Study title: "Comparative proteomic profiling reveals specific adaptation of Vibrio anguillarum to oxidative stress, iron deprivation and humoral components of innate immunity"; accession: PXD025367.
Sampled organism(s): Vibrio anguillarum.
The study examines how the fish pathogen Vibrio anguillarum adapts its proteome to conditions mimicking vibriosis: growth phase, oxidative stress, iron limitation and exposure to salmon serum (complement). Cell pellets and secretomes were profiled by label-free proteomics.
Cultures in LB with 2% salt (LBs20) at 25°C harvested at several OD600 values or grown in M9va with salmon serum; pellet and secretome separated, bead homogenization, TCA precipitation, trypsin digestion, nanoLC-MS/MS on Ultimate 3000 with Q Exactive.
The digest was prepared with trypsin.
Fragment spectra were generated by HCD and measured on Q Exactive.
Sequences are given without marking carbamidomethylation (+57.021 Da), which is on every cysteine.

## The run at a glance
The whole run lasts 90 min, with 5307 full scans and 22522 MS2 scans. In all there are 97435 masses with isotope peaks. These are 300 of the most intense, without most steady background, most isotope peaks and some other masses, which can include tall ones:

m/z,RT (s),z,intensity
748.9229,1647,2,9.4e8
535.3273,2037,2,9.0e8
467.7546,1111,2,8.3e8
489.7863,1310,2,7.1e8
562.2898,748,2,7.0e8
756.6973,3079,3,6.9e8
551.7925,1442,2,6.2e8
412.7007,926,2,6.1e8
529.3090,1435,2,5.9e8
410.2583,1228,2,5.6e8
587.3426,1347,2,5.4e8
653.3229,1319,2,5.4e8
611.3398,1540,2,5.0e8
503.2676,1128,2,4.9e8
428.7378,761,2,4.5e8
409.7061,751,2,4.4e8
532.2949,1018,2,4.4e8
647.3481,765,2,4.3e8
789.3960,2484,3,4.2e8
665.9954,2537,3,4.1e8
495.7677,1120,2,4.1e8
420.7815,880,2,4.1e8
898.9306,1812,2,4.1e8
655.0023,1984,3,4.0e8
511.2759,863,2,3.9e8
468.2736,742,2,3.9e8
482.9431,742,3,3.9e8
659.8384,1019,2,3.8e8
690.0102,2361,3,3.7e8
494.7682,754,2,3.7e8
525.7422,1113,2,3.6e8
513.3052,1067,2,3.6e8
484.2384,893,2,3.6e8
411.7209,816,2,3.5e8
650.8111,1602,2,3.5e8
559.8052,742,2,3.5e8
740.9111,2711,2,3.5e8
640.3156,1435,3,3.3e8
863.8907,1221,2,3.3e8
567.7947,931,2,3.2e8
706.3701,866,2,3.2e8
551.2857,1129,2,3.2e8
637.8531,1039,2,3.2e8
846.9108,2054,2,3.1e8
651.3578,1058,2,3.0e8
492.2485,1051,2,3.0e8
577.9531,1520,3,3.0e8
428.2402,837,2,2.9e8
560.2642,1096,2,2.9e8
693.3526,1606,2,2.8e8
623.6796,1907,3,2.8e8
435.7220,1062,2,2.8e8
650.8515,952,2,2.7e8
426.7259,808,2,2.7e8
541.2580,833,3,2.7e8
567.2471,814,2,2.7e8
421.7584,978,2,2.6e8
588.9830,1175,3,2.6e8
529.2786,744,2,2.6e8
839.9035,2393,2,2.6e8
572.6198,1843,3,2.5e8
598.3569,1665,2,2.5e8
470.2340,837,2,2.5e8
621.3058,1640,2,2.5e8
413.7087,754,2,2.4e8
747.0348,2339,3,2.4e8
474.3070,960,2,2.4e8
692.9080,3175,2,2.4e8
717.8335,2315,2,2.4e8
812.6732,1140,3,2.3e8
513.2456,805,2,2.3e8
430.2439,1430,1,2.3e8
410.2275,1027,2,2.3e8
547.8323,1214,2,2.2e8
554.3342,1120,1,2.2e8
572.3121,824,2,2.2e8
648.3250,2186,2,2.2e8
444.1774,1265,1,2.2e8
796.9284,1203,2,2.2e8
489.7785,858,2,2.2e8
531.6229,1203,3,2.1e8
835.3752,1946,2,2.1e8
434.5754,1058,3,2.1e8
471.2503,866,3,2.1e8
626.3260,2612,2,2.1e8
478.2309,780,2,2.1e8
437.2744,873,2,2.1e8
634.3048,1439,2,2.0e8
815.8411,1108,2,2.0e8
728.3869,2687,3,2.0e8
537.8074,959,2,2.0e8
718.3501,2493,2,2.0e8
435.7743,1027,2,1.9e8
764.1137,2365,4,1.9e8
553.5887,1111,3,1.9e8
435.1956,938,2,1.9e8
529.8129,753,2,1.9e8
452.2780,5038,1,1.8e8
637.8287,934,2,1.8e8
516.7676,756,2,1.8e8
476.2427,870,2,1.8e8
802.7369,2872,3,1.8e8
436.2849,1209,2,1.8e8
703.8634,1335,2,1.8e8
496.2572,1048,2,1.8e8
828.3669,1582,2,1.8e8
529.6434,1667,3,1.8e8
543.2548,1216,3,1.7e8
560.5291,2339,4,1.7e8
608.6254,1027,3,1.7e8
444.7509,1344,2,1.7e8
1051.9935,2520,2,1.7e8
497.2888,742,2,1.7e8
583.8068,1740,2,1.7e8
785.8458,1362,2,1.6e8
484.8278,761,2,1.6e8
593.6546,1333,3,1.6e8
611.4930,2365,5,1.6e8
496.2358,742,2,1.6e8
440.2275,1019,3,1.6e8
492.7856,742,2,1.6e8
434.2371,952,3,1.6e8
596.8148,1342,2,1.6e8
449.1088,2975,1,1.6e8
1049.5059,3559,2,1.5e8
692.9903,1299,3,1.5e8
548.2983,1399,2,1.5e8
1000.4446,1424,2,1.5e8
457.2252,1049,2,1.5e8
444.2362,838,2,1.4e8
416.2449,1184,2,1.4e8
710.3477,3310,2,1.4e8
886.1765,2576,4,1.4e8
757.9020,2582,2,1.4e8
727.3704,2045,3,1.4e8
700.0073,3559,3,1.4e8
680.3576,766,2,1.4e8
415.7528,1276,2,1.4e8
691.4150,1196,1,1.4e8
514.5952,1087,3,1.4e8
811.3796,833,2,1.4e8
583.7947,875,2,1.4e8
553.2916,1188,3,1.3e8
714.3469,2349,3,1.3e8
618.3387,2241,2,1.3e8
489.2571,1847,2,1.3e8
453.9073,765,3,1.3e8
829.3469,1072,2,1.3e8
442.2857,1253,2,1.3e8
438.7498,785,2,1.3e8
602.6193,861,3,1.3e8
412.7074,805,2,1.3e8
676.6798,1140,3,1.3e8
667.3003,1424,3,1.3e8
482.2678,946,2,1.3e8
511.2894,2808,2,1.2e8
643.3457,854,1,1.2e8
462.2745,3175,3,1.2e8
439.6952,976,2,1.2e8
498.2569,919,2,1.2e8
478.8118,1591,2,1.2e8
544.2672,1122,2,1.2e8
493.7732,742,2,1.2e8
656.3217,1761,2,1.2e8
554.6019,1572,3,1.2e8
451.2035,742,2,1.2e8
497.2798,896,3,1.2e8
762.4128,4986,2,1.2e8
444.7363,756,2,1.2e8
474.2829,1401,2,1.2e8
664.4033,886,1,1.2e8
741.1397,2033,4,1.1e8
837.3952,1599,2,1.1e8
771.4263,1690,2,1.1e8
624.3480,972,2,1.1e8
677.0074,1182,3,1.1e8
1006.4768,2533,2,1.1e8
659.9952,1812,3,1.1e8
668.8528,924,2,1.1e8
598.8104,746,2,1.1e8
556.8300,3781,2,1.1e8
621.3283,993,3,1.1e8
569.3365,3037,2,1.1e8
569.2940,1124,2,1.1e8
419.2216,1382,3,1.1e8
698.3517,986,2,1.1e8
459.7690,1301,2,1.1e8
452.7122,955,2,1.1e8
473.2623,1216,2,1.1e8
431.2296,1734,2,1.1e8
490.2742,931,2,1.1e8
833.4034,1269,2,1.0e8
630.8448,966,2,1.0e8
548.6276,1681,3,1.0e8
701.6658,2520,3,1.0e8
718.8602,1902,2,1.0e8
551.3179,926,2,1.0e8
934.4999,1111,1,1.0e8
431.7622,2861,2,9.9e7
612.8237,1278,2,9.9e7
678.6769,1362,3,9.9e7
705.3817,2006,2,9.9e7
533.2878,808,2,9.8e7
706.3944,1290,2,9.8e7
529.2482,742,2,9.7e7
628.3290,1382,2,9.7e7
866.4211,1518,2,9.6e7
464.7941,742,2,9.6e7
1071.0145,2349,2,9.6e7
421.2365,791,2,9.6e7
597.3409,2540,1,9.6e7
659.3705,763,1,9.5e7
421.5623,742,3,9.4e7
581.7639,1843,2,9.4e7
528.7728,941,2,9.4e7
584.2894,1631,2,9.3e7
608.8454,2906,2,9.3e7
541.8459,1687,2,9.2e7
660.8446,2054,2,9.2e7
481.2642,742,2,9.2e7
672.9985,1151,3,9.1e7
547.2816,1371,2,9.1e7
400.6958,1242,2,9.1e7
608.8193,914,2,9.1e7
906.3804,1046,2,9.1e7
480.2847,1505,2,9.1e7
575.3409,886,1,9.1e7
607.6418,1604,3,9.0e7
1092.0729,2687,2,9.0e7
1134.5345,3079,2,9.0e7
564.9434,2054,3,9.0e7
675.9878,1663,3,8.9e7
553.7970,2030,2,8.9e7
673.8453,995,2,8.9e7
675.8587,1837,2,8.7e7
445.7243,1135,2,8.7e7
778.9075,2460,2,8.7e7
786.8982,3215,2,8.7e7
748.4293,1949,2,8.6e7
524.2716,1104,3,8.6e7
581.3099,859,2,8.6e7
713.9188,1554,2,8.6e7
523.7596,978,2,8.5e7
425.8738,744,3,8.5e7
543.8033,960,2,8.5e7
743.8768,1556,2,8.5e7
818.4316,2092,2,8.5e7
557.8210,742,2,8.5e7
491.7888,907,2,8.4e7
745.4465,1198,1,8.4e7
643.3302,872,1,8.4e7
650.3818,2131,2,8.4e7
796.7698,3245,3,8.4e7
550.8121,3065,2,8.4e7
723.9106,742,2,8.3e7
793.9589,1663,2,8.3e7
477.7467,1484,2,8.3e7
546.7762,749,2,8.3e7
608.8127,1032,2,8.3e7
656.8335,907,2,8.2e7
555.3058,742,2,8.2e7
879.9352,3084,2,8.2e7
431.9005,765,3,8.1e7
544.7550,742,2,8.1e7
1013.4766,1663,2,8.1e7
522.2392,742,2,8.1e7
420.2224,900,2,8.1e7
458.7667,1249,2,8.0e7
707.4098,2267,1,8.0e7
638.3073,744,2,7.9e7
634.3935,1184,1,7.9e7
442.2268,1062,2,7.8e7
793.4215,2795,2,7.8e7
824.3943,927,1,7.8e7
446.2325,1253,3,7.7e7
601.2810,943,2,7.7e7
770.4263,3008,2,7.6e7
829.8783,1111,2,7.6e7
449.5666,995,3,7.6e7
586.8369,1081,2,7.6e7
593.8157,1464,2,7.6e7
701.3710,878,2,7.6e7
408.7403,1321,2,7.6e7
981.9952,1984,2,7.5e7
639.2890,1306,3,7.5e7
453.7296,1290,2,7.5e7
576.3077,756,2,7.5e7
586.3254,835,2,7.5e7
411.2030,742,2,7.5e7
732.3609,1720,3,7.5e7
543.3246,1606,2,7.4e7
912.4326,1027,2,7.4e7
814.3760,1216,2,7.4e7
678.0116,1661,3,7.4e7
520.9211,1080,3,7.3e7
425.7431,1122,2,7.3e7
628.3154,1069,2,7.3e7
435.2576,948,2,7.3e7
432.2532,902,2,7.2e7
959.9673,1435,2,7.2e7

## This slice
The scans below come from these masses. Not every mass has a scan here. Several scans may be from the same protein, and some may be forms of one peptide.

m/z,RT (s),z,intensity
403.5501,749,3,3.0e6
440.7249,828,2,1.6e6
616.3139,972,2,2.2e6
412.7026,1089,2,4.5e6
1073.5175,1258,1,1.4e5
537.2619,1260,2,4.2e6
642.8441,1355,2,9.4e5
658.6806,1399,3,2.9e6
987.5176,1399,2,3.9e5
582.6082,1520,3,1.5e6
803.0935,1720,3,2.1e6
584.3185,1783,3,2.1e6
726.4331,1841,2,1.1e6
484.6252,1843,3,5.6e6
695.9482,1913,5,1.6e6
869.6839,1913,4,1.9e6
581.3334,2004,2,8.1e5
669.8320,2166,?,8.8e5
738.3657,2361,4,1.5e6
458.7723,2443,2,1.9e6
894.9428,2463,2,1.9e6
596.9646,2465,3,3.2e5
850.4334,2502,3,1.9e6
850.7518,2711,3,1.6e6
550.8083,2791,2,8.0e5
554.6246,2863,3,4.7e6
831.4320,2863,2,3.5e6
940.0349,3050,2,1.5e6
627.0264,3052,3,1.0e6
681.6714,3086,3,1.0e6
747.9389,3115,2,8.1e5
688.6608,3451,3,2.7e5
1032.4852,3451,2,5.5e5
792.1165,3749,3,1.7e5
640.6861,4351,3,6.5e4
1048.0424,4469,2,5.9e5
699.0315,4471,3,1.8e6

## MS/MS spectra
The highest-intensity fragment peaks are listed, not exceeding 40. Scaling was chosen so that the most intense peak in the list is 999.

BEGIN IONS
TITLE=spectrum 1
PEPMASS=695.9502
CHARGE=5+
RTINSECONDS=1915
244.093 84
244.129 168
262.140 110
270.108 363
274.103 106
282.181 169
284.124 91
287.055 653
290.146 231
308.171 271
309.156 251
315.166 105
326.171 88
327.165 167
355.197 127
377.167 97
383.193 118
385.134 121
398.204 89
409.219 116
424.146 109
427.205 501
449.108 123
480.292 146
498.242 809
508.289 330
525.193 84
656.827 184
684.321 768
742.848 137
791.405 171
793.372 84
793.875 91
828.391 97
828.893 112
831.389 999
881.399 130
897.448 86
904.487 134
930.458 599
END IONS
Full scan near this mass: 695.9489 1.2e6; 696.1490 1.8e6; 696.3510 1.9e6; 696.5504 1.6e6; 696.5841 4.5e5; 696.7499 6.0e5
Labelled peaks: {"290.146": "y2", "427.205": "y3", "498.242": "y4", "684.321": "y5", "831.389": "y6", "930.458": "y7", "656.827": "y11^2", "742.848": "y13^2", "793.372": "y14^2", "828.893": "y15^2", "508.289": "b5", "791.405": "b8", "904.487": "b9", "282.181": "b3-H2O", "480.292": "a5", "244.093": "int. QD", "244.129": "int. DK", "270.108": "int. DGP", "274.103": "int. TGD", "284.124": "int. PDA", "308.171": "int. VAH", "309.156": "int. PQT-H2O", "326.171": "int. PDI", "327.165": "int. PQT", "383.193": "int. GPDI", "385.134": "int. DGPD", "398.204": "int. PQTA", "409.219": "int. TVAH", "793.875": "y14^2 13C"}
Suggested sequence: VTVAHPDALQDKFPQTAATGDGPDIVFWAHDR - 0.90

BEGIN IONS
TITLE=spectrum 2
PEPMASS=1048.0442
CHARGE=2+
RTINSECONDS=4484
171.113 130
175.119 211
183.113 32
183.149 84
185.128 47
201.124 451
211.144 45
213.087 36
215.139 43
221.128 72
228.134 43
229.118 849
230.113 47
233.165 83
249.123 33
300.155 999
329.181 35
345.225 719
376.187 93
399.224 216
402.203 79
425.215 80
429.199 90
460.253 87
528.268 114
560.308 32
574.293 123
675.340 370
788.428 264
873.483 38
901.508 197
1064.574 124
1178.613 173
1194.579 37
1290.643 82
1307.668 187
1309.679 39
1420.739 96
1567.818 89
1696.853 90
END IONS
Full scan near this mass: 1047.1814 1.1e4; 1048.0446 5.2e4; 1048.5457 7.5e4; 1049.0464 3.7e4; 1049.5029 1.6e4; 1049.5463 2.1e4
Labelled peaks: {"175.119": "y1", "345.225": "y3", "460.253": "y4", "574.293": "y5", "901.508": "y8", "1064.574": "y9", "1178.613": "y10", "1567.818": "y13", "1696.853": "y14", "229.118": "b2", "300.155": "b3", "399.224": "b4", "528.268": "b5", "675.340": "b6", "788.428": "b7", "1194.579": "b10", "1307.668": "b11", "1420.739": "b12", "1290.643": "b11-NH3", "201.124": "a2", "171.113": "int. AV", "185.128": "int. LA", "215.139": "int. LT", "329.181": "int. LTN", "376.187": "int. VEF"}
Suggested sequence: DLAVEFIENYLLTNDGLR - 0.99

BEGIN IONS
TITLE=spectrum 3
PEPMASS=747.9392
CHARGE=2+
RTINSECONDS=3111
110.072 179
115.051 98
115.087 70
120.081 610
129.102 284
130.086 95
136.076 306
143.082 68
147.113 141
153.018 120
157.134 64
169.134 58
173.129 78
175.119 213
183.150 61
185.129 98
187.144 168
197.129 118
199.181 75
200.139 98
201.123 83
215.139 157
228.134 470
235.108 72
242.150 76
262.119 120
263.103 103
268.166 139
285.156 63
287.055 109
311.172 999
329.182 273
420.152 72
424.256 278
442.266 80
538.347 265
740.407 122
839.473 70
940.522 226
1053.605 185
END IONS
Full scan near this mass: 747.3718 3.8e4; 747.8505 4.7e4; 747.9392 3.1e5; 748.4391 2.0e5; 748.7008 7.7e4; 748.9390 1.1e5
Labelled peaks: {"175.119": "y1", "538.347": "y4", "740.407": "y6", "839.473": "y7", "940.522": "y8", "1053.605": "y9", "115.051": "b1", "228.134": "b2", "329.182": "b3", "442.266": "b4", "311.172": "b3-H2O", "424.256": "b4-H2O", "200.139": "a2", "173.129": "int. TV-CO", "187.144": "int. LT-CO", "197.129": "int. LT-H2O", "201.123": "int. TV", "215.139": "int. LT", "110.072": "immonium H"}
Suggested sequence: [+43.0058]-ALTILTVSDHIIR - 0.85

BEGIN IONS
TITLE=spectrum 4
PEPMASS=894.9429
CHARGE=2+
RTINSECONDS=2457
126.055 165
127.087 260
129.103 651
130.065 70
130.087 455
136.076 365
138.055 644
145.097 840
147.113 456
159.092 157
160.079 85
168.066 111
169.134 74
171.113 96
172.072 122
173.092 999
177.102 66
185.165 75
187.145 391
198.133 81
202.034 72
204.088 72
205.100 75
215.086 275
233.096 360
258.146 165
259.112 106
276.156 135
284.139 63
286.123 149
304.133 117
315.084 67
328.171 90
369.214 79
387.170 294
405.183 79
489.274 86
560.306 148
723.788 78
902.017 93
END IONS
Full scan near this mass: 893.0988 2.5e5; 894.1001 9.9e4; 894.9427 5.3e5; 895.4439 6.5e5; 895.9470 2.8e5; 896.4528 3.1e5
Labelled peaks: {"147.113": "y1", "276.156": "y2", "560.306": "y5", "173.092": "b2", "304.133": "b3", "405.183": "b4", "129.103": "y1-H2O", "130.087": "y1-NH3", "258.146": "y2-H2O", "286.123": "b3-H2O", "387.170": "b4-H2O", "145.097": "a2", "172.072": "int. NG", "205.100": "int. MT-CO", "215.086": "int. MT-H2O", "233.096": "int. MT", "284.139": "int. PW", "159.092": "immonium W"}
Suggested sequence: TAMTINGPWAWGNIEK - 0.90

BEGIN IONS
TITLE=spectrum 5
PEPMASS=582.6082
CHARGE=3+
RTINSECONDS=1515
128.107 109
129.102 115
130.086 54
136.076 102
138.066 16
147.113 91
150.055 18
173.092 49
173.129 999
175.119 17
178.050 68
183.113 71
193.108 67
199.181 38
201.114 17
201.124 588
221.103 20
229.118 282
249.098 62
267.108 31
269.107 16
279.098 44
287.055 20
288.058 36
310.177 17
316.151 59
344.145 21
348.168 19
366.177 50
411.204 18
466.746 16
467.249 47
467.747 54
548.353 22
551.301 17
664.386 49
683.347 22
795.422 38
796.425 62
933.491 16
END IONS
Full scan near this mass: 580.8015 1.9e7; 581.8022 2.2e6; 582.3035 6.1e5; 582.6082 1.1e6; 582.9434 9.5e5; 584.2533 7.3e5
Labelled peaks: none made
Suggested sequence: unidentified

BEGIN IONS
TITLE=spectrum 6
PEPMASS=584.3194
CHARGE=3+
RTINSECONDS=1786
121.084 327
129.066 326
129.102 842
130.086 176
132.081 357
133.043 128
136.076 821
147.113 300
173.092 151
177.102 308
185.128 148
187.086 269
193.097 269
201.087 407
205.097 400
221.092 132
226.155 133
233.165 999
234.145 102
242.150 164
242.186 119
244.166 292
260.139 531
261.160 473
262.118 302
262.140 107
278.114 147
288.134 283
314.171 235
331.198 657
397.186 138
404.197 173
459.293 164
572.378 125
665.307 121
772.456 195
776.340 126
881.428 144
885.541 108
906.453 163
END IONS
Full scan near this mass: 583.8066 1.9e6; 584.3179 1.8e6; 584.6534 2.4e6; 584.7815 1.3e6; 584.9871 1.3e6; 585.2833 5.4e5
Labelled peaks: {"147.113": "y1", "234.145": "y2", "331.198": "y3", "459.293": "y4", "572.378": "y5", "772.456": "y7", "885.541": "y8", "205.097": "b2", "262.118": "b3", "129.102": "y1-H2O", "130.086": "y1-NH3", "314.171": "y3-NH3", "187.086": "b2-H2O", "177.102": "a2", "242.150": "int. AGL", "278.114": "int. GGY", "136.076": "immonium Y"}
Suggested sequence: FGGYAEAGLLAEIKPSK - 0.99

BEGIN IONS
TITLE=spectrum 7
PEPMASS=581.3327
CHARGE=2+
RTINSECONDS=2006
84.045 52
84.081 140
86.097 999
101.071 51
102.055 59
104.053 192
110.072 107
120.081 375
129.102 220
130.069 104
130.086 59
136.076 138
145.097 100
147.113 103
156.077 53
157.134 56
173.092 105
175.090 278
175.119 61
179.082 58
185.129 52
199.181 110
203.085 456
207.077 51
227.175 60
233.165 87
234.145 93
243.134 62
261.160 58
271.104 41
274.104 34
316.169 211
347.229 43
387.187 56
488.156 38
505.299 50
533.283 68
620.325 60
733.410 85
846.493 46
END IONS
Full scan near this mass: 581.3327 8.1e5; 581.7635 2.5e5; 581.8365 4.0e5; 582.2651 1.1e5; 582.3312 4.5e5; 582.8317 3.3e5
Labelled peaks: {"147.113": "y1", "234.145": "y2", "347.229": "y3", "505.299": "y5", "620.325": "y6", "733.410": "y7", "846.493": "y8", "203.085": "b2", "316.169": "b3", "129.102": "y1-H2O", "130.086": "y1-NH3", "175.090": "a2", "157.134": "int. AL-CO", "185.129": "int. AL", "199.181": "int. LL-CO", "227.175": "int. LL", "274.104": "int. DSA", "387.187": "int. IDSA", "84.081": "immonium K-NH3", "86.097": "immonium L/I", "104.053": "immonium M"}
Suggested sequence: MALLIDSALSK - 0.99

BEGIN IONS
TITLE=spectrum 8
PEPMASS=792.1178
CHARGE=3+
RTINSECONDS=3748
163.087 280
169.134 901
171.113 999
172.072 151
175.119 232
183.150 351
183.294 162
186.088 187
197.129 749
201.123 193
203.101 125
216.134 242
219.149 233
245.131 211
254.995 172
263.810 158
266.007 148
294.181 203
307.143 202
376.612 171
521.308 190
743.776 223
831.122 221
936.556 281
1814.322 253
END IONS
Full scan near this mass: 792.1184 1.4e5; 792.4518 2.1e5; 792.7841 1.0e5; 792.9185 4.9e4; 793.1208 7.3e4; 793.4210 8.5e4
Labelled peaks: none made
Suggested sequence: no confident match

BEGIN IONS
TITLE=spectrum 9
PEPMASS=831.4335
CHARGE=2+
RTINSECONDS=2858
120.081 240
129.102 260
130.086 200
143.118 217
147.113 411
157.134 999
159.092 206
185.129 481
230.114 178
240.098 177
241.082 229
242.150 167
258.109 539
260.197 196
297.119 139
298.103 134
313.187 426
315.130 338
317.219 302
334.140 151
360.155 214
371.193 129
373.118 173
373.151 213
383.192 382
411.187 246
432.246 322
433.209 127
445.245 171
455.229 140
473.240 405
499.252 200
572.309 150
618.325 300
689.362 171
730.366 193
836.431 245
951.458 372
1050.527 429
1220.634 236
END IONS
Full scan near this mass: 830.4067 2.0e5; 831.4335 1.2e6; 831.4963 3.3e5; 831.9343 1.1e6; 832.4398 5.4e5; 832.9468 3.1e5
Labelled peaks: {"147.113": "y1", "317.219": "y3", "432.246": "y4", "618.325": "y5", "689.362": "y6", "836.431": "y7", "951.458": "y8", "1050.527": "y9", "1220.634": "y11", "185.129": "b2", "313.187": "b3", "499.252": "b5", "129.102": "y1-H2O", "130.086": "y1-NH3", "730.366": "y13-H2O^2", "157.134": "a2", "230.114": "int. QE-CO", "240.098": "int. QE-H2O", "242.150": "int. IQ", "258.109": "int. QE", "297.119": "int. QEG-H2O", "315.130": "int. QEG", "334.140": "int. DFA", "371.193": "int. IQE", "373.151": "int. AWD", "433.209": "int. VDFA", "120.081": "immonium F", "159.092": "immonium W"}
Suggested sequence: AIQEGIVDFAWDAVK - 0.99

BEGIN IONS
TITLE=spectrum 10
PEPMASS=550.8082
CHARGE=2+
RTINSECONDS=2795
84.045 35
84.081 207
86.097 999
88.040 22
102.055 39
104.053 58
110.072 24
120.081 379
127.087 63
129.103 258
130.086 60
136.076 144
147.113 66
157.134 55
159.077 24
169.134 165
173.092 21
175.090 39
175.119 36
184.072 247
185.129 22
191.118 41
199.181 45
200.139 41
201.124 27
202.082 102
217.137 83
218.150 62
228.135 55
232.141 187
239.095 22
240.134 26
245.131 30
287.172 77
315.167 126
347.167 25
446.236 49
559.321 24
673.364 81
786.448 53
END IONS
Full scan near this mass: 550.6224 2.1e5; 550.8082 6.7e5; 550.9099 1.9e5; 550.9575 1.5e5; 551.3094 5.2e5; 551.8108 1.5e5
Labelled peaks: {"175.119": "y1", "232.141": "y2", "347.167": "y3", "446.236": "y4", "559.321": "y5", "673.364": "y6", "786.448": "y7", "202.082": "b2", "315.167": "b3", "184.072": "b2-H2O", "287.172": "a3", "157.134": "int. AI-CO", "185.129": "int. AI", "200.139": "int. IN-CO", "228.135": "int. IN", "86.097": "immonium L/I", "88.040": "immonium D"}
Suggested sequence: [+43.0058]-SAIINIVDGR - 0.90

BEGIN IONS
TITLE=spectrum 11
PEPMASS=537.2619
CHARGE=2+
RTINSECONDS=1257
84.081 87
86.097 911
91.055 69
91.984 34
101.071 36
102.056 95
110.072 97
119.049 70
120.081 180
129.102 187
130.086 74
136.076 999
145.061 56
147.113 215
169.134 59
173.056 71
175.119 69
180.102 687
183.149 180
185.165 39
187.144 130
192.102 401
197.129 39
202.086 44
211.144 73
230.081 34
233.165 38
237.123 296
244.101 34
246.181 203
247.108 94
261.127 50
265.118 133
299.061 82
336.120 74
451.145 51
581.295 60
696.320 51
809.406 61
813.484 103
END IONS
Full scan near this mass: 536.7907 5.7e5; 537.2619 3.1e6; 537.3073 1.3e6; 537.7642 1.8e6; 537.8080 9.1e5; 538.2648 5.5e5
Labelled peaks: {"147.113": "y1", "246.181": "y2", "581.295": "y5", "696.320": "y6", "809.406": "y7", "265.118": "b2", "129.102": "y1-H2O", "130.086": "y1-NH3", "247.108": "b2-H2O", "237.123": "a2", "145.061": "int. DG-CO", "173.056": "int. DG", "336.120": "int. DGY", "451.145": "int. DGYD", "84.081": "immonium K-NH3", "86.097": "immonium L/I", "136.076": "immonium Y"}
Suggested sequence: YTIDGYDVK - 0.99

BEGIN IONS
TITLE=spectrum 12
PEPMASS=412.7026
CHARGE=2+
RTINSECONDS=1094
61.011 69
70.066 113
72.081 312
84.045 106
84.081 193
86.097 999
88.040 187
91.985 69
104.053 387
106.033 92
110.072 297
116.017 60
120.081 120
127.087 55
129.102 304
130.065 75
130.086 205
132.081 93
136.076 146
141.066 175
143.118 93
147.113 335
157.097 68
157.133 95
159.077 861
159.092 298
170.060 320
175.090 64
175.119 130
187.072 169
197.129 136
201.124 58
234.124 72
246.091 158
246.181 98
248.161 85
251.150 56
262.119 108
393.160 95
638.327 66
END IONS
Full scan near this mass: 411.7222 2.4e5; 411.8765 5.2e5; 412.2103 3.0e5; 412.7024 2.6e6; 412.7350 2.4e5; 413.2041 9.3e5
Labelled peaks: {"147.113": "y1", "246.181": "y2", "638.327": "y5", "187.072": "b2", "129.102": "y1-H2O", "130.086": "y1-NH3", "88.040": "a1", "159.077": "a2", "393.160": "int. MNF", "72.081": "immonium V", "84.081": "immonium K-NH3", "104.053": "immonium M", "120.081": "immonium F"}
Suggested sequence: DAMNFVK - 0.40

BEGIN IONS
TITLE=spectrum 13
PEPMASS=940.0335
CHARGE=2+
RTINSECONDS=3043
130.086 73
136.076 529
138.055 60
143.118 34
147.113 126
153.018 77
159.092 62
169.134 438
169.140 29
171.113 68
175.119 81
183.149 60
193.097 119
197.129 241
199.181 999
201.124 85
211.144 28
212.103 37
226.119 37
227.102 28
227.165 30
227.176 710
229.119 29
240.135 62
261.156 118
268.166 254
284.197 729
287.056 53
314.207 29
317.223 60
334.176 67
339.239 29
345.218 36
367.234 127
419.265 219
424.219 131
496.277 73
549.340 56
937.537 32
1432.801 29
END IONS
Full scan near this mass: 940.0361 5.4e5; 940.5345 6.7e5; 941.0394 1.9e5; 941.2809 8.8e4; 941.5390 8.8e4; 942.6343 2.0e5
Labelled peaks: {"147.113": "y1", "261.156": "y2", "424.219": "y3", "937.537": "y8", "1432.801": "y13", "227.176": "b2", "284.197": "b3", "130.086": "y1-NH3", "199.181": "a2", "143.118": "int. IG-CO", "169.134": "int. PV-CO", "171.113": "int. IG", "197.129": "int. PV", "201.124": "int. SL", "229.119": "int. VE", "268.166": "int. PVA", "314.207": "int. LSL", "334.176": "int. IGY", "367.234": "int. PVAV", "496.277": "int. PVAVE", "136.076": "immonium Y"}
Suggested sequence: IIGYPVAVESLSLIYNK - 0.90

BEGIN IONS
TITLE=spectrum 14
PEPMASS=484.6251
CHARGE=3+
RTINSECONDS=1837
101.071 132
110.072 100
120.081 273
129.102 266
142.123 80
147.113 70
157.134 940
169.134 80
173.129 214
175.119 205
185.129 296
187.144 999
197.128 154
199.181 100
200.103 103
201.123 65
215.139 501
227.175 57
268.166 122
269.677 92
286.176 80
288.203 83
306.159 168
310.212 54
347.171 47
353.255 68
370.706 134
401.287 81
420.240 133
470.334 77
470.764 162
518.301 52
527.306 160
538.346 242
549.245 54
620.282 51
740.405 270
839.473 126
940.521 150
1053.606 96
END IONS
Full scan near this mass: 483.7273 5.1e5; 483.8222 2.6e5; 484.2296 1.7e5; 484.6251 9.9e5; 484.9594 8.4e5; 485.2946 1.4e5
Compared with scan 3, the neutral mass is about 43.01 Da lighter. Shared peaks include scan 3's y1, y4, y6, y7, y8 and y9. Shifted by that mass: that scan's b2 to 185.129, b3 to 286.176.
Labelled peaks: {"175.119": "y1", "288.203": "y2", "401.287": "y3", "538.346": "y4", "269.677": "y4^2", "740.405": "y6", "370.706": "y6^2", "839.473": "y7", "420.240": "y7^2", "940.521": "y8", "470.764": "y8^2", "1053.606": "y9", "527.306": "y9^2", "185.129": "b2", "286.176": "b3", "518.301": "y9-H2O^2", "268.166": "b3-H2O", "157.134": "a2", "173.129": "int. TV-CO", "187.144": "int. LT-CO", "197.128": "int. LT-H2O", "199.181": "int. IL-CO", "201.123": "int. TV", "215.139": "int. LT", "227.175": "int. IL", "110.072": "immonium H"}
Suggested sequence: ALTILTVSDHIIR - 0.99

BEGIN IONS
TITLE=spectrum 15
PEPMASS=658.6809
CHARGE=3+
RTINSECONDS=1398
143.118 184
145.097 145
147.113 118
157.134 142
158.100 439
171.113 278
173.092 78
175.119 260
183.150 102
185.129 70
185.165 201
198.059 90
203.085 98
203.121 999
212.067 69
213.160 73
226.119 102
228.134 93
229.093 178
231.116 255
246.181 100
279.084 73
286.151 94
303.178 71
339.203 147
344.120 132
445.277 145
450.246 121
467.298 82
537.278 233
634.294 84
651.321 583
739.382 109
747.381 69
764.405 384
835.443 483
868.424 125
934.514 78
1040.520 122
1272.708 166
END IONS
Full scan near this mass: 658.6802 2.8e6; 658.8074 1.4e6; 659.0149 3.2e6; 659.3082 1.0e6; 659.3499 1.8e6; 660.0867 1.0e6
Labelled peaks: {"175.119": "y1", "303.178": "y2", "450.246": "y3", "537.278": "y4", "651.321": "y5", "764.405": "y6", "835.443": "y7", "934.514": "y8", "1272.708": "y12", "231.116": "b2", "1040.520": "b10", "286.151": "y2-NH3", "634.294": "y5-NH3", "747.381": "y6-NH3", "203.121": "a2", "143.118": "int. LG-CO", "157.134": "int. AL-CO", "171.113": "int. LG", "185.129": "int. AL", "228.134": "int. LN", "229.093": "int. NN", "339.203": "int. PLGA", "344.120": "int. NND"}
Suggested sequence: MVNNDKPLGAVALNSFQR - 0.99

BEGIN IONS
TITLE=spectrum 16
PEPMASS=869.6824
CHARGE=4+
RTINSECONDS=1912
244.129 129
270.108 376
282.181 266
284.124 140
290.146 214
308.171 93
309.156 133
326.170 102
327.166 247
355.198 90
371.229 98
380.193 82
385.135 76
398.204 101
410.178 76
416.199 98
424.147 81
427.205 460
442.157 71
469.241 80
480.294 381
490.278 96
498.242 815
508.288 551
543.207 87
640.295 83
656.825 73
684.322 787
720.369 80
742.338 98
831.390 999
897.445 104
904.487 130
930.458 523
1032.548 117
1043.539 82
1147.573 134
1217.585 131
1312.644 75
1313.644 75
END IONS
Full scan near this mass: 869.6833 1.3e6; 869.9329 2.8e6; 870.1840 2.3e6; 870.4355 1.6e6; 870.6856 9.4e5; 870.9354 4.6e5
The same neutral mass as scan 1, at another charge and at about the same time. Shared peaks include scan 1's b9, y2, y3, y4, y5, y6, y7 and y11^2.
Labelled peaks: {"290.146": "y2", "427.205": "y3", "498.242": "y4", "684.322": "y5", "831.390": "y6", "416.199": "y6^2", "930.458": "y7", "1043.539": "y8", "1312.644": "y11", "656.825": "y11^2", "371.229": "b4", "508.288": "b5", "720.369": "b7", "904.487": "b9", "1032.548": "b10", "1147.573": "b11", "410.178": "y3-NH3", "282.181": "b3-H2O", "490.278": "b5-H2O", "480.294": "a5", "244.129": "int. DK", "270.108": "int. DGP", "284.124": "int. PDA", "308.171": "int. VAH", "309.156": "int. PQT-H2O", "326.170": "int. PDI", "327.166": "int. PQT", "385.135": "int. DGPD", "398.204": "int. PQTA", "469.241": "int. PQTAA", "640.295": "int. PDALQD", "1313.644": "y11 13C"}
Suggested sequence: VTVAHPDALQDKFPQTAATGDGPDIVFWAHDR - 0.90

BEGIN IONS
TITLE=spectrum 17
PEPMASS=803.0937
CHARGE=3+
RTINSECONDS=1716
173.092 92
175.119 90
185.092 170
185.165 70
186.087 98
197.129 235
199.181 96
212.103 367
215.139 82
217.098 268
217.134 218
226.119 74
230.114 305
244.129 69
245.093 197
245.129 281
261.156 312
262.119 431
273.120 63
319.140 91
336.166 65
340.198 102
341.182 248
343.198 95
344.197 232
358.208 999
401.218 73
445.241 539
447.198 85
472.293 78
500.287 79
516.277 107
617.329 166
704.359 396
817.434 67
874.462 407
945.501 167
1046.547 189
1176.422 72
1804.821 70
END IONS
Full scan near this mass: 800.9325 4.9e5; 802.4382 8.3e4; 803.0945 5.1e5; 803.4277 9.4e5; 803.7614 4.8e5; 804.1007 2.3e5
Labelled peaks: {"261.156": "y2", "358.208": "y3", "445.241": "y4", "516.277": "y5", "617.329": "y6", "704.359": "y7", "817.434": "y8", "874.462": "y9", "945.501": "y10", "1046.547": "y11", "262.119": "b2", "319.140": "b3", "447.198": "b4", "244.129": "y2-NH3", "340.198": "y3-H2O", "341.182": "y3-NH3", "245.093": "b2-NH3", "173.092": "int. TA", "185.092": "int. SP", "186.087": "int. GQ", "197.129": "int. LT-H2O", "212.103": "int. PN", "215.139": "int. LT", "217.134": "int. PF-CO", "230.114": "int. TAG", "245.129": "int. PF", "273.120": "int. GQS", "343.198": "int. LTAG", "344.197": "int. PFV", "401.218": "int. PFVG", "472.293": "int. KPFV", "500.287": "int. PFVGV"}
Suggested sequence: FNGQSSKPFVGVLTAGISTASPNK - 0.99

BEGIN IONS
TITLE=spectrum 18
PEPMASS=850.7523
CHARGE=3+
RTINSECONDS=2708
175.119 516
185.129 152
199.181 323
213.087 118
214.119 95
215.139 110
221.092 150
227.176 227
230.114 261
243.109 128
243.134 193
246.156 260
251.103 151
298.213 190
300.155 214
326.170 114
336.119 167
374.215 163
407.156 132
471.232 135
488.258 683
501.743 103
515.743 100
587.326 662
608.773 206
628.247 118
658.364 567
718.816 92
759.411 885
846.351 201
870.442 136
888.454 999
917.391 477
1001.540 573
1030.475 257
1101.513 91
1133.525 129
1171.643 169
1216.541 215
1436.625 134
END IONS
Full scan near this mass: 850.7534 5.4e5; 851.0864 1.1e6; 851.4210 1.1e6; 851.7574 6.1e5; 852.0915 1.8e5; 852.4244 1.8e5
Labelled peaks: {"175.119": "y1", "246.156": "y2", "374.215": "y3", "488.258": "y4", "587.326": "y5", "658.364": "y6", "759.411": "y7", "888.454": "y8", "1001.540": "y9", "1171.643": "y11", "628.247": "b5", "846.351": "b7", "917.391": "b8", "1030.475": "b9", "515.743": "b9^2", "1101.513": "b10", "1216.541": "b11", "608.773": "b11^2", "1436.625": "b13", "718.816": "b13^2", "471.232": "y4-NH3", "870.442": "y8-H2O", "185.129": "int. AI", "199.181": "int. LL-CO", "214.119": "int. VN", "215.139": "int. LE-CO", "221.092": "int. YG", "227.176": "int. LL", "243.109": "int. NQ", "243.134": "int. LE", "300.155": "int. IAD", "336.119": "int. DYG", "407.156": "int. ADYG"}
Suggested sequence: FNNHDFAAIADYGLLETAVNQAR - 0.99

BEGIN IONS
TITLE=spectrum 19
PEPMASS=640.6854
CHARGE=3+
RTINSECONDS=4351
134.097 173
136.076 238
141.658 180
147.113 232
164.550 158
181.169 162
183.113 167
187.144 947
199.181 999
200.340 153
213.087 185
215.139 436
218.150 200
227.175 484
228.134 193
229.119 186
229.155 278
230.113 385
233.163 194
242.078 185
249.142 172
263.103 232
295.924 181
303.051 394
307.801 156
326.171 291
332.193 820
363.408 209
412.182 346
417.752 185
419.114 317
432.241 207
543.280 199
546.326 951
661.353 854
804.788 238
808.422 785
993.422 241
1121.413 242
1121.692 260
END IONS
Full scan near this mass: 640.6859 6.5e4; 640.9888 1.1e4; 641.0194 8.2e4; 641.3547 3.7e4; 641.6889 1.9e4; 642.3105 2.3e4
Labelled peaks: {"147.113": "y1", "218.150": "y2", "332.193": "y3", "546.326": "y5", "661.353": "y6", "808.422": "y7", "543.280": "b6", "412.182": "b5-H2O"}
Suggested sequence: GGSDLILIETIFDTLNAK - 0.90

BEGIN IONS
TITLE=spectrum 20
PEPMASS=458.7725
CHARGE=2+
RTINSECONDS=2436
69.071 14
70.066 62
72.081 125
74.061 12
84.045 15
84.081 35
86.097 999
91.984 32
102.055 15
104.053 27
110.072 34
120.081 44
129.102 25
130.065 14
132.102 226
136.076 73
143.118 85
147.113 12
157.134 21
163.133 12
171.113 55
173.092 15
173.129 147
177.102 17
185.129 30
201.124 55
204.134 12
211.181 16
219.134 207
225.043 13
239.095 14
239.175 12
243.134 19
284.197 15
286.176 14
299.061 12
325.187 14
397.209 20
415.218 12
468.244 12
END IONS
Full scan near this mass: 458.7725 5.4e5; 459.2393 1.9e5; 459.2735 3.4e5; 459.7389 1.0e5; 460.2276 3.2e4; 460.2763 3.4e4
Labelled peaks: {"132.102": "y1", "219.134": "y2", "171.113": "b2", "284.197": "b3", "201.124": "y2-H2O", "143.118": "a2", "157.134": "int. AL-CO", "173.092": "int. TA", "185.129": "int. AL", "243.134": "int. LE", "286.176": "int. TAI", "415.218": "int. ALET", "72.081": "immonium V", "74.061": "immonium T", "84.045": "immonium E-H2O", "86.097": "immonium L/I", "102.055": "immonium E"}
Suggested sequence: VALETAISI - 0.25

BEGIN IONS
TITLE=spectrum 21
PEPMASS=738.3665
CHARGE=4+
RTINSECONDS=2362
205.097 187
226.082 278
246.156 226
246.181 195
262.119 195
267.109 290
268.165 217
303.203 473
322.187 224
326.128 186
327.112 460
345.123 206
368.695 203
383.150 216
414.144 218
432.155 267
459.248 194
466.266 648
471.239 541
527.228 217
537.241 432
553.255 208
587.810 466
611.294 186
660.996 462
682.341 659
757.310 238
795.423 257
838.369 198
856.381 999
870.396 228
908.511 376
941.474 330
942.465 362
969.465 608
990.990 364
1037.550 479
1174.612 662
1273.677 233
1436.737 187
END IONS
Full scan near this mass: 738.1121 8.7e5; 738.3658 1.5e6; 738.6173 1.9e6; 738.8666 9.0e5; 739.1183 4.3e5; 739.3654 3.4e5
Labelled peaks: {"246.181": "y2", "303.203": "y3", "466.266": "y4", "682.341": "y6", "795.423": "y7", "908.511": "y8", "1037.550": "y9", "1174.612": "y10", "587.810": "y10^2", "1273.677": "y11", "1436.737": "y12", "942.465": "y16^2", "990.990": "y17^2", "660.996": "y17^3", "611.294": "b6", "856.381": "b9", "969.465": "b10", "268.165": "b3-H2O", "838.369": "b9-H2O", "941.474": "a10", "267.109": "int. HE", "326.128": "int. MGH", "327.112": "int. PSC-H2O", "345.123": "int. PSC", "383.150": "int. MGHG", "432.155": "int. PSCS"}
Suggested sequence: VSVMGHGMGIPSCSIYVHELISEYGVK selected as M+1 - 0.99

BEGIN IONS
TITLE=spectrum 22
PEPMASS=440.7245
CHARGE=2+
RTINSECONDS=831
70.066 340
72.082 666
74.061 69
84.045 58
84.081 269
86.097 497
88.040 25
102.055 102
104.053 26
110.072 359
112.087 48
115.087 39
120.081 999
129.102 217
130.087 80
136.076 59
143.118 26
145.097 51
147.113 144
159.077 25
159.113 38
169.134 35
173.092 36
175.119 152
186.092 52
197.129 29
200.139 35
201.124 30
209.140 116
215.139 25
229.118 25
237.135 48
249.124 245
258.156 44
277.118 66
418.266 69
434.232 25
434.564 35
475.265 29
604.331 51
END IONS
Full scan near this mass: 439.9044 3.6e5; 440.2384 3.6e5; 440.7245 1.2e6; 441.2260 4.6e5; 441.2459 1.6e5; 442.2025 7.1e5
Labelled peaks: {"147.113": "y1", "418.266": "y4", "604.331": "y6", "277.118": "b2", "129.102": "y1-H2O", "130.087": "y1-NH3", "201.124": "y4-NH3^2", "249.124": "a2", "159.077": "int. TG", "74.061": "immonium T", "84.045": "immonium E-H2O", "84.081": "immonium K-NH3", "86.097": "immonium L/I", "88.040": "immonium D", "102.055": "immonium E", "120.081": "immonium F"}
Suggested sequence: FEADTGIK - 0.90

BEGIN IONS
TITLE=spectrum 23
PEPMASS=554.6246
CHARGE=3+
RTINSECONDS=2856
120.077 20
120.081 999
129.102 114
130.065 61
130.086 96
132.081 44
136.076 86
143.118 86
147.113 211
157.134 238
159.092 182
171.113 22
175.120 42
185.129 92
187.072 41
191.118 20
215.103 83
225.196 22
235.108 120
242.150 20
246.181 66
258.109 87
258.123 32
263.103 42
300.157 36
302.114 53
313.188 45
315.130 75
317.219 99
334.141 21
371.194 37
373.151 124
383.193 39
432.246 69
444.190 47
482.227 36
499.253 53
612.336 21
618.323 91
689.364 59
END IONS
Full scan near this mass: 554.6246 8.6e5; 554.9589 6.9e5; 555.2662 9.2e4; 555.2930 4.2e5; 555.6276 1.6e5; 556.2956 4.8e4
The same neutral mass as scan 9, at another charge and at about the same time. Shared peaks include that scan's b2, b3, b5, y1, y3, y4, y5 and y6.
Labelled peaks: {"147.113": "y1", "246.181": "y2", "317.219": "y3", "432.246": "y4", "618.323": "y5", "689.364": "y6", "185.129": "b2", "313.188": "b3", "499.253": "b5", "612.336": "b6", "129.102": "y1-H2O", "130.086": "y1-NH3", "482.227": "b5-NH3", "157.134": "a2", "143.118": "int. GI-CO", "171.113": "int. GI", "187.072": "int. EG", "215.103": "int. VD", "235.108": "int. DF-CO", "242.150": "int. IQ", "258.109": "int. QE", "258.123": "int. AW", "263.103": "int. DF", "300.157": "int. EGI", "302.114": "int. WD", "315.130": "int. QEG", "334.141": "int. DFA", "371.194": "int. IQE", "373.151": "int. AWD", "444.190": "int. AWDA", "120.081": "immonium F", "159.092": "immonium W"}
Suggested sequence: AIQEGIVDFAWDAVK - 0.99

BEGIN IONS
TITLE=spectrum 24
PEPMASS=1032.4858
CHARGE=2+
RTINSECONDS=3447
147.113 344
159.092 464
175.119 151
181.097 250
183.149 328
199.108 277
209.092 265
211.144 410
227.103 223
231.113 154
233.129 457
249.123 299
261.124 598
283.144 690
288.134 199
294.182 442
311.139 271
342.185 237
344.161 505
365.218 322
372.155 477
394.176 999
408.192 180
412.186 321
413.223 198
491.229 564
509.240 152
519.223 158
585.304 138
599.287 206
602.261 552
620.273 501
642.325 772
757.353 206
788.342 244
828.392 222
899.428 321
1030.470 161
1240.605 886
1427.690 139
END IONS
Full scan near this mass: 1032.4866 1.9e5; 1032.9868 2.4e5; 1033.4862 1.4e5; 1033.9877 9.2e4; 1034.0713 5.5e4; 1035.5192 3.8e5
Labelled peaks: {"147.113": "y1", "294.182": "y2", "365.218": "y3", "585.304": "y5", "642.325": "y6", "757.353": "y7", "828.392": "y8", "899.428": "y9", "1030.470": "y10", "1240.605": "y12", "227.103": "b2", "209.092": "b2-H2O", "372.155": "b3-H2O", "519.223": "b4-H2O", "620.273": "b5-H2O", "199.108": "a2", "183.149": "int. PL-CO", "211.144": "int. PL", "231.113": "int. FT-H2O", "233.129": "int. PY-CO", "249.123": "int. FT", "261.124": "int. PY", "283.144": "int. YF-CO", "288.134": "int. TW", "311.139": "int. YF", "342.185": "int. PLM", "394.176": "int. YFT-H2O", "408.192": "int. PYF", "412.186": "int. YFT", "413.223": "int. PLMA", "509.240": "int. PYFT", "599.287": "int. PLMAAD", "159.092": "immonium W"}
Suggested sequence: EPYFTWPLMAADGGYAFK - 0.99

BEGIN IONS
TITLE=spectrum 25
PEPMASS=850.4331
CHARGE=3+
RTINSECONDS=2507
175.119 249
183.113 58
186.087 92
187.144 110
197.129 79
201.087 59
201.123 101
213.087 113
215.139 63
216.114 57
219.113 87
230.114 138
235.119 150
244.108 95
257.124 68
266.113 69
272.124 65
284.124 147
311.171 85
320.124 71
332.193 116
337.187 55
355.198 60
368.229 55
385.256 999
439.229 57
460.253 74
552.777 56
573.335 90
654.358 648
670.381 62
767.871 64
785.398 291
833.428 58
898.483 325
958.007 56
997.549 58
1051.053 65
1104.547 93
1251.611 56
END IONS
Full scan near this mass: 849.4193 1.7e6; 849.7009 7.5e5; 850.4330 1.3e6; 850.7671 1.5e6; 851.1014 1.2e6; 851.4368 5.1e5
Labelled peaks: {"175.119": "y1", "385.256": "y3", "654.358": "y6", "785.398": "y7", "898.483": "y8", "997.549": "y9", "833.428": "b8", "1104.547": "b11", "552.777": "b11^2", "1251.611": "b12", "368.229": "y3-NH3", "767.871": "b15-H2O^2", "183.113": "int. TV-H2O", "186.087": "int. NA", "201.087": "int. AE", "201.123": "int. TV", "213.087": "int. DP", "219.113": "int. FA", "235.119": "int. PH", "272.124": "int. VGD", "320.124": "int. GDF"}
Suggested sequence: ATPHINAQVGDFAETVLMPGDPLR - 0.90

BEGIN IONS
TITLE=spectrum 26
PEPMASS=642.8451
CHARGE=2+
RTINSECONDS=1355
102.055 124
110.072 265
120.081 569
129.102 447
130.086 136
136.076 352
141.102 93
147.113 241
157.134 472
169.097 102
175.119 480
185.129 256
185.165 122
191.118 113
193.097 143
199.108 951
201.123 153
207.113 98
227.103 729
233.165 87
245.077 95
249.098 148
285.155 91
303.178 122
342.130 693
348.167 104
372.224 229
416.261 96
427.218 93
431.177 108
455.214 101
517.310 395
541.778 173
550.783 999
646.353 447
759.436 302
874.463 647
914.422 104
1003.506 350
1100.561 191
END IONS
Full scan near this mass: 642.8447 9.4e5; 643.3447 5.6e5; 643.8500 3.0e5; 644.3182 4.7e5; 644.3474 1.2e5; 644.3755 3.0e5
Labelled peaks: {"175.119": "y1", "303.178": "y2", "416.261": "y3", "517.310": "y4", "646.353": "y5", "759.436": "y6", "874.463": "y7", "1003.506": "y8", "1100.561": "y9", "550.783": "y9^2", "185.129": "b2", "541.778": "y9-H2O^2", "157.134": "a2", "141.102": "int. AP-CO", "169.097": "int. AP", "199.108": "int. PE-CO", "227.103": "int. PE", "245.077": "int. ED", "342.130": "int. PED", "455.214": "int. PEDL", "102.055": "immonium E"}
Suggested sequence: IAPEDLETLQR - 0.99

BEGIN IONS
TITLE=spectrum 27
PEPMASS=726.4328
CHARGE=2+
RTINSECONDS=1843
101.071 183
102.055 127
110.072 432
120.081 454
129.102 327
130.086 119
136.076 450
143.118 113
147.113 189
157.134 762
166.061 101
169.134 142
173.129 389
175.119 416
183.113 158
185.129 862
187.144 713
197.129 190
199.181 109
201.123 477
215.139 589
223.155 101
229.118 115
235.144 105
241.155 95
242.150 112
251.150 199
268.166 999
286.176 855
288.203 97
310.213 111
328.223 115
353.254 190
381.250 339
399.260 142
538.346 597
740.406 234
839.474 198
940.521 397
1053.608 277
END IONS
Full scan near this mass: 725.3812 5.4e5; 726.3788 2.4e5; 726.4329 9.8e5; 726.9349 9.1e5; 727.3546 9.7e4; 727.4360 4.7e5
Same neutral mass as scan 14, in a different charge state and at about the same time. The peaks in common include scan 14's b3, y1, y2, y4, y6, y7, y8 and y9.
Labelled peaks: {"175.119": "y1", "288.203": "y2", "538.346": "y4", "740.406": "y6", "839.474": "y7", "940.521": "y8", "1053.608": "y9", "185.129": "b2", "286.176": "b3", "399.260": "b4", "268.166": "b3-H2O", "381.250": "b4-H2O", "157.134": "a2", "173.129": "int. TV-CO", "183.113": "int. TV-H2O", "187.144": "int. LT-CO", "197.129": "int. LT-H2O", "201.123": "int. TV", "215.139": "int. LT", "223.155": "int. HI-CO", "251.150": "int. HI", "310.213": "int. LTI-H2O", "328.223": "int. LTI", "110.072": "immonium H"}
Suggested sequence: ALTILTVSDHIIR - 0.99

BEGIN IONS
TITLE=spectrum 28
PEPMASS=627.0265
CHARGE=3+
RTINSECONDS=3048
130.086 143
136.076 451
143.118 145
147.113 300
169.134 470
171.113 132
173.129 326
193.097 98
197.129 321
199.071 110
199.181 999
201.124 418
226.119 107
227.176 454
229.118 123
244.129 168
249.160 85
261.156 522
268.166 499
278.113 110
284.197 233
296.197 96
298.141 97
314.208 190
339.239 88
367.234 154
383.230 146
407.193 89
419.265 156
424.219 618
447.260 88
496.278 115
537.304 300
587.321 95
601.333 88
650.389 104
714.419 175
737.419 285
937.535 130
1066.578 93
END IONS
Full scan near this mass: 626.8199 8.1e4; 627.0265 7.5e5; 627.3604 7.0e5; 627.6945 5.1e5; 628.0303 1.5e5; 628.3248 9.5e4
Same neutral mass as scan 13, in a different charge state and at about the same time. The peaks in common include scan 13's b2, b3, y1, y2, y3 and y8.
Labelled peaks: {"147.113": "y1", "261.156": "y2", "424.219": "y3", "537.304": "y4", "650.389": "y5", "737.419": "y6", "937.535": "y8", "1066.578": "y9", "227.176": "b2", "284.197": "b3", "447.260": "b4", "714.419": "b7", "130.086": "y1-NH3", "244.129": "y2-NH3", "407.193": "y3-NH3", "199.181": "a2", "419.265": "a4", "143.118": "int. IG-CO", "169.134": "int. PV-CO", "171.113": "int. IG", "173.129": "int. SL-CO", "197.129": "int. PV", "201.124": "int. SL", "229.118": "int. VE", "268.166": "int. PVA", "278.113": "int. YN", "296.197": "int. LSL-H2O", "314.208": "int. LSL", "367.234": "int. PVAV", "496.278": "int. PVAVE", "136.076": "immonium Y"}
Suggested sequence: IIGYPVAVESLSLIYNK - 0.99

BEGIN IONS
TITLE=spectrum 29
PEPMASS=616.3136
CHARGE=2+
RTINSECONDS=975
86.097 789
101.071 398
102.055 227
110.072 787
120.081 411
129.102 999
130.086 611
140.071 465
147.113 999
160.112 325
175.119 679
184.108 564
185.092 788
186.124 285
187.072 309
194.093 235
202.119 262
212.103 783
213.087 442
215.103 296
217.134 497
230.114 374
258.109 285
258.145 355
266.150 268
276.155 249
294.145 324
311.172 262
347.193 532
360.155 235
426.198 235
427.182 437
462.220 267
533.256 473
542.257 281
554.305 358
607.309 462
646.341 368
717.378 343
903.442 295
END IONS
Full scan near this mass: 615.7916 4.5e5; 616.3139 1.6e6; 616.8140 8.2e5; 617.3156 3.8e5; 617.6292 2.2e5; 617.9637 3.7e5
Labelled peaks: {"147.113": "y1", "276.155": "y2", "347.193": "y3", "462.220": "y4", "533.256": "y5", "646.341": "y6", "717.378": "y7", "903.442": "y9", "230.114": "b2", "129.102": "y1-H2O", "130.086": "y1-NH3", "258.145": "y2-H2O", "212.103": "b2-H2O", "213.087": "b2-NH3", "311.172": "b3-H2O", "426.198": "b4-H2O", "427.182": "b4-NH3", "101.071": "a1", "202.119": "a2", "607.309": "precursor-H2O^2", "187.072": "int. DA", "215.103": "int. VD", "258.109": "int. DAA", "86.097": "immonium L/I", "102.055": "immonium E"}
Suggested sequence: QTVDAALADAEK - 0.99

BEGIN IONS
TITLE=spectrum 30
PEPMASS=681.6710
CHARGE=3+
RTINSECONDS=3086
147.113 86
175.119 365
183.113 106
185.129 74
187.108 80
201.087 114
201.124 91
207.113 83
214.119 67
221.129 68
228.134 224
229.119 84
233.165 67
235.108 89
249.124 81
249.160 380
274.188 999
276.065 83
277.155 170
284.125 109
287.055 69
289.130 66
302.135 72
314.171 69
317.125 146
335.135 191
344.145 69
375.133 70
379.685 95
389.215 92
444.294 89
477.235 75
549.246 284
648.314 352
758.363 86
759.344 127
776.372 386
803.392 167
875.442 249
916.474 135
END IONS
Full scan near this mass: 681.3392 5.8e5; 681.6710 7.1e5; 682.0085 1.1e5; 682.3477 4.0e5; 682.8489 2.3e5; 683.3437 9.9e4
Labelled peaks: {"175.119": "y1", "274.188": "y2", "389.215": "y3", "549.246": "y4", "648.314": "y5", "776.372": "y6", "875.442": "y7", "277.155": "b2", "477.235": "b4", "758.363": "y6-H2O", "759.344": "y6-NH3", "379.685": "y6-H2O^2", "249.160": "a2", "185.129": "int. IA", "201.087": "int. AE", "201.124": "int. LD-CO", "221.129": "int. TF-CO", "228.134": "int. VQ", "229.119": "int. LD", "249.124": "int. TF", "276.065": "int. CD", "284.125": "int. AET-H2O", "302.135": "int. AET", "314.171": "int. IAE", "344.145": "int. LDD", "375.133": "int. VCD"}
Suggested sequence: YIAETFLDDVVQVCDVR selected as M+1 - 0.90

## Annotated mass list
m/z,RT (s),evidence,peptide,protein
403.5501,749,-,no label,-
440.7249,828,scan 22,FEADTGIK,malE
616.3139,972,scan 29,QTVDAALADAEK,malE
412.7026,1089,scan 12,DAMNFVK (only a guess),"malE, if the peptide is right"
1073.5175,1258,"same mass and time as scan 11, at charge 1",YTIDGYDVK,malE
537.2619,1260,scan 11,YTIDGYDVK,malE
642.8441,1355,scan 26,IAPEDLETLQR,hutH
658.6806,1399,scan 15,MVNNDKPLGAVALNSFQR,malE
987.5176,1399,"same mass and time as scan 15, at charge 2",MVNNDKPLGAVALNSFQR,malE
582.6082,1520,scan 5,no label,-
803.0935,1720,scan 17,FNGQSSKPFVGVLTAGISTASPNK,malE
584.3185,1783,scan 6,FGGYAEAGLLAEIKPSK,malE
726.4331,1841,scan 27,ALTILTVSDHIIR,deoD
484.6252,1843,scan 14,ALTILTVSDHIIR,deoD
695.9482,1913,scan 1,VTVAHPDALQDKFPQTAATGDGPDIVFWAHDR,malE
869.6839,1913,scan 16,VTVAHPDALQDKFPQTAATGDGPDIVFWAHDR,malE
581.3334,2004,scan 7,MALLIDSALSK,hutH
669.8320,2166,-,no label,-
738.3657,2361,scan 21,VSVMGHGMGIPSCSIYVHELISEYGVK selected as M+1,deoD
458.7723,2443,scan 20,VALETAISI (only a guess),"deoD, if the peptide is right"
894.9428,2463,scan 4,TAMTINGPWAWGNIEK,malE
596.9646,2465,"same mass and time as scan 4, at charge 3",TAMTINGPWAWGNIEK,malE
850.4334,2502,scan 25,ATPHINAQVGDFAETVLMPGDPLR,deoD
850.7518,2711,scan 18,FNNHDFAAIADYGLLETAVNQAR,deoD
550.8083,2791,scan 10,[+43.0058]-SAIINIVDGR,malE
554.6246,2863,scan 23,AIQEGIVDFAWDAVK,malE
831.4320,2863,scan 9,AIQEGIVDFAWDAVK,malE
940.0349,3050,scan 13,IIGYPVAVESLSLIYNK,malE
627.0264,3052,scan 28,IIGYPVAVESLSLIYNK,malE
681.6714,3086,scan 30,YIAETFLDDVVQVCDVR selected as M+1,deoD
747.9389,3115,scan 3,[+43.0058]-ALTILTVSDHIIR,deoD
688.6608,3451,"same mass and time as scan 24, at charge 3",EPYFTWPLMAADGGYAFK,malE
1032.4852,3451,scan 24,EPYFTWPLMAADGGYAFK,malE
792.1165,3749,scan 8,no label,-
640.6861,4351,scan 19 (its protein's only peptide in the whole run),GGSDLILIETIFDTLNAK,metH (rests on one peptide)
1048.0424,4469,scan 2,DLAVEFIENYLLTNDGLR,malE
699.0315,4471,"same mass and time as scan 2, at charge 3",DLAVEFIENYLLTNDGLR,malE

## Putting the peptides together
- Scans 1, 2, 4, 6, 9, 10, 11, 13, 15, 16, 17, 22, 23, 24, 28 and 29: 13 peptides of Maltodextrin-binding protein (malE, A0AAW4AYG6). These scans cover residues 50-121, 126-142, 176-202, 245-260, 273-332 and 368-389 of its 393 residues. Scan 12 may belong here too.
- Scans 3, 14, 18, 21, 25 and 27: 4 peptides of Purine nucleoside phosphorylase DeoD-type (deoD, A0A191W9R0). These scans cover residues 2-25, 58-84, 121-143 and 197-209 of its 236 residues. Scan 20 may belong here too.
- Scans 7 and 26: 2 peptides of Histidine ammonia-lyase (hutH, A0ABD4QYE2). These scans cover residues 68-78 and 357-367 of its 510 residues.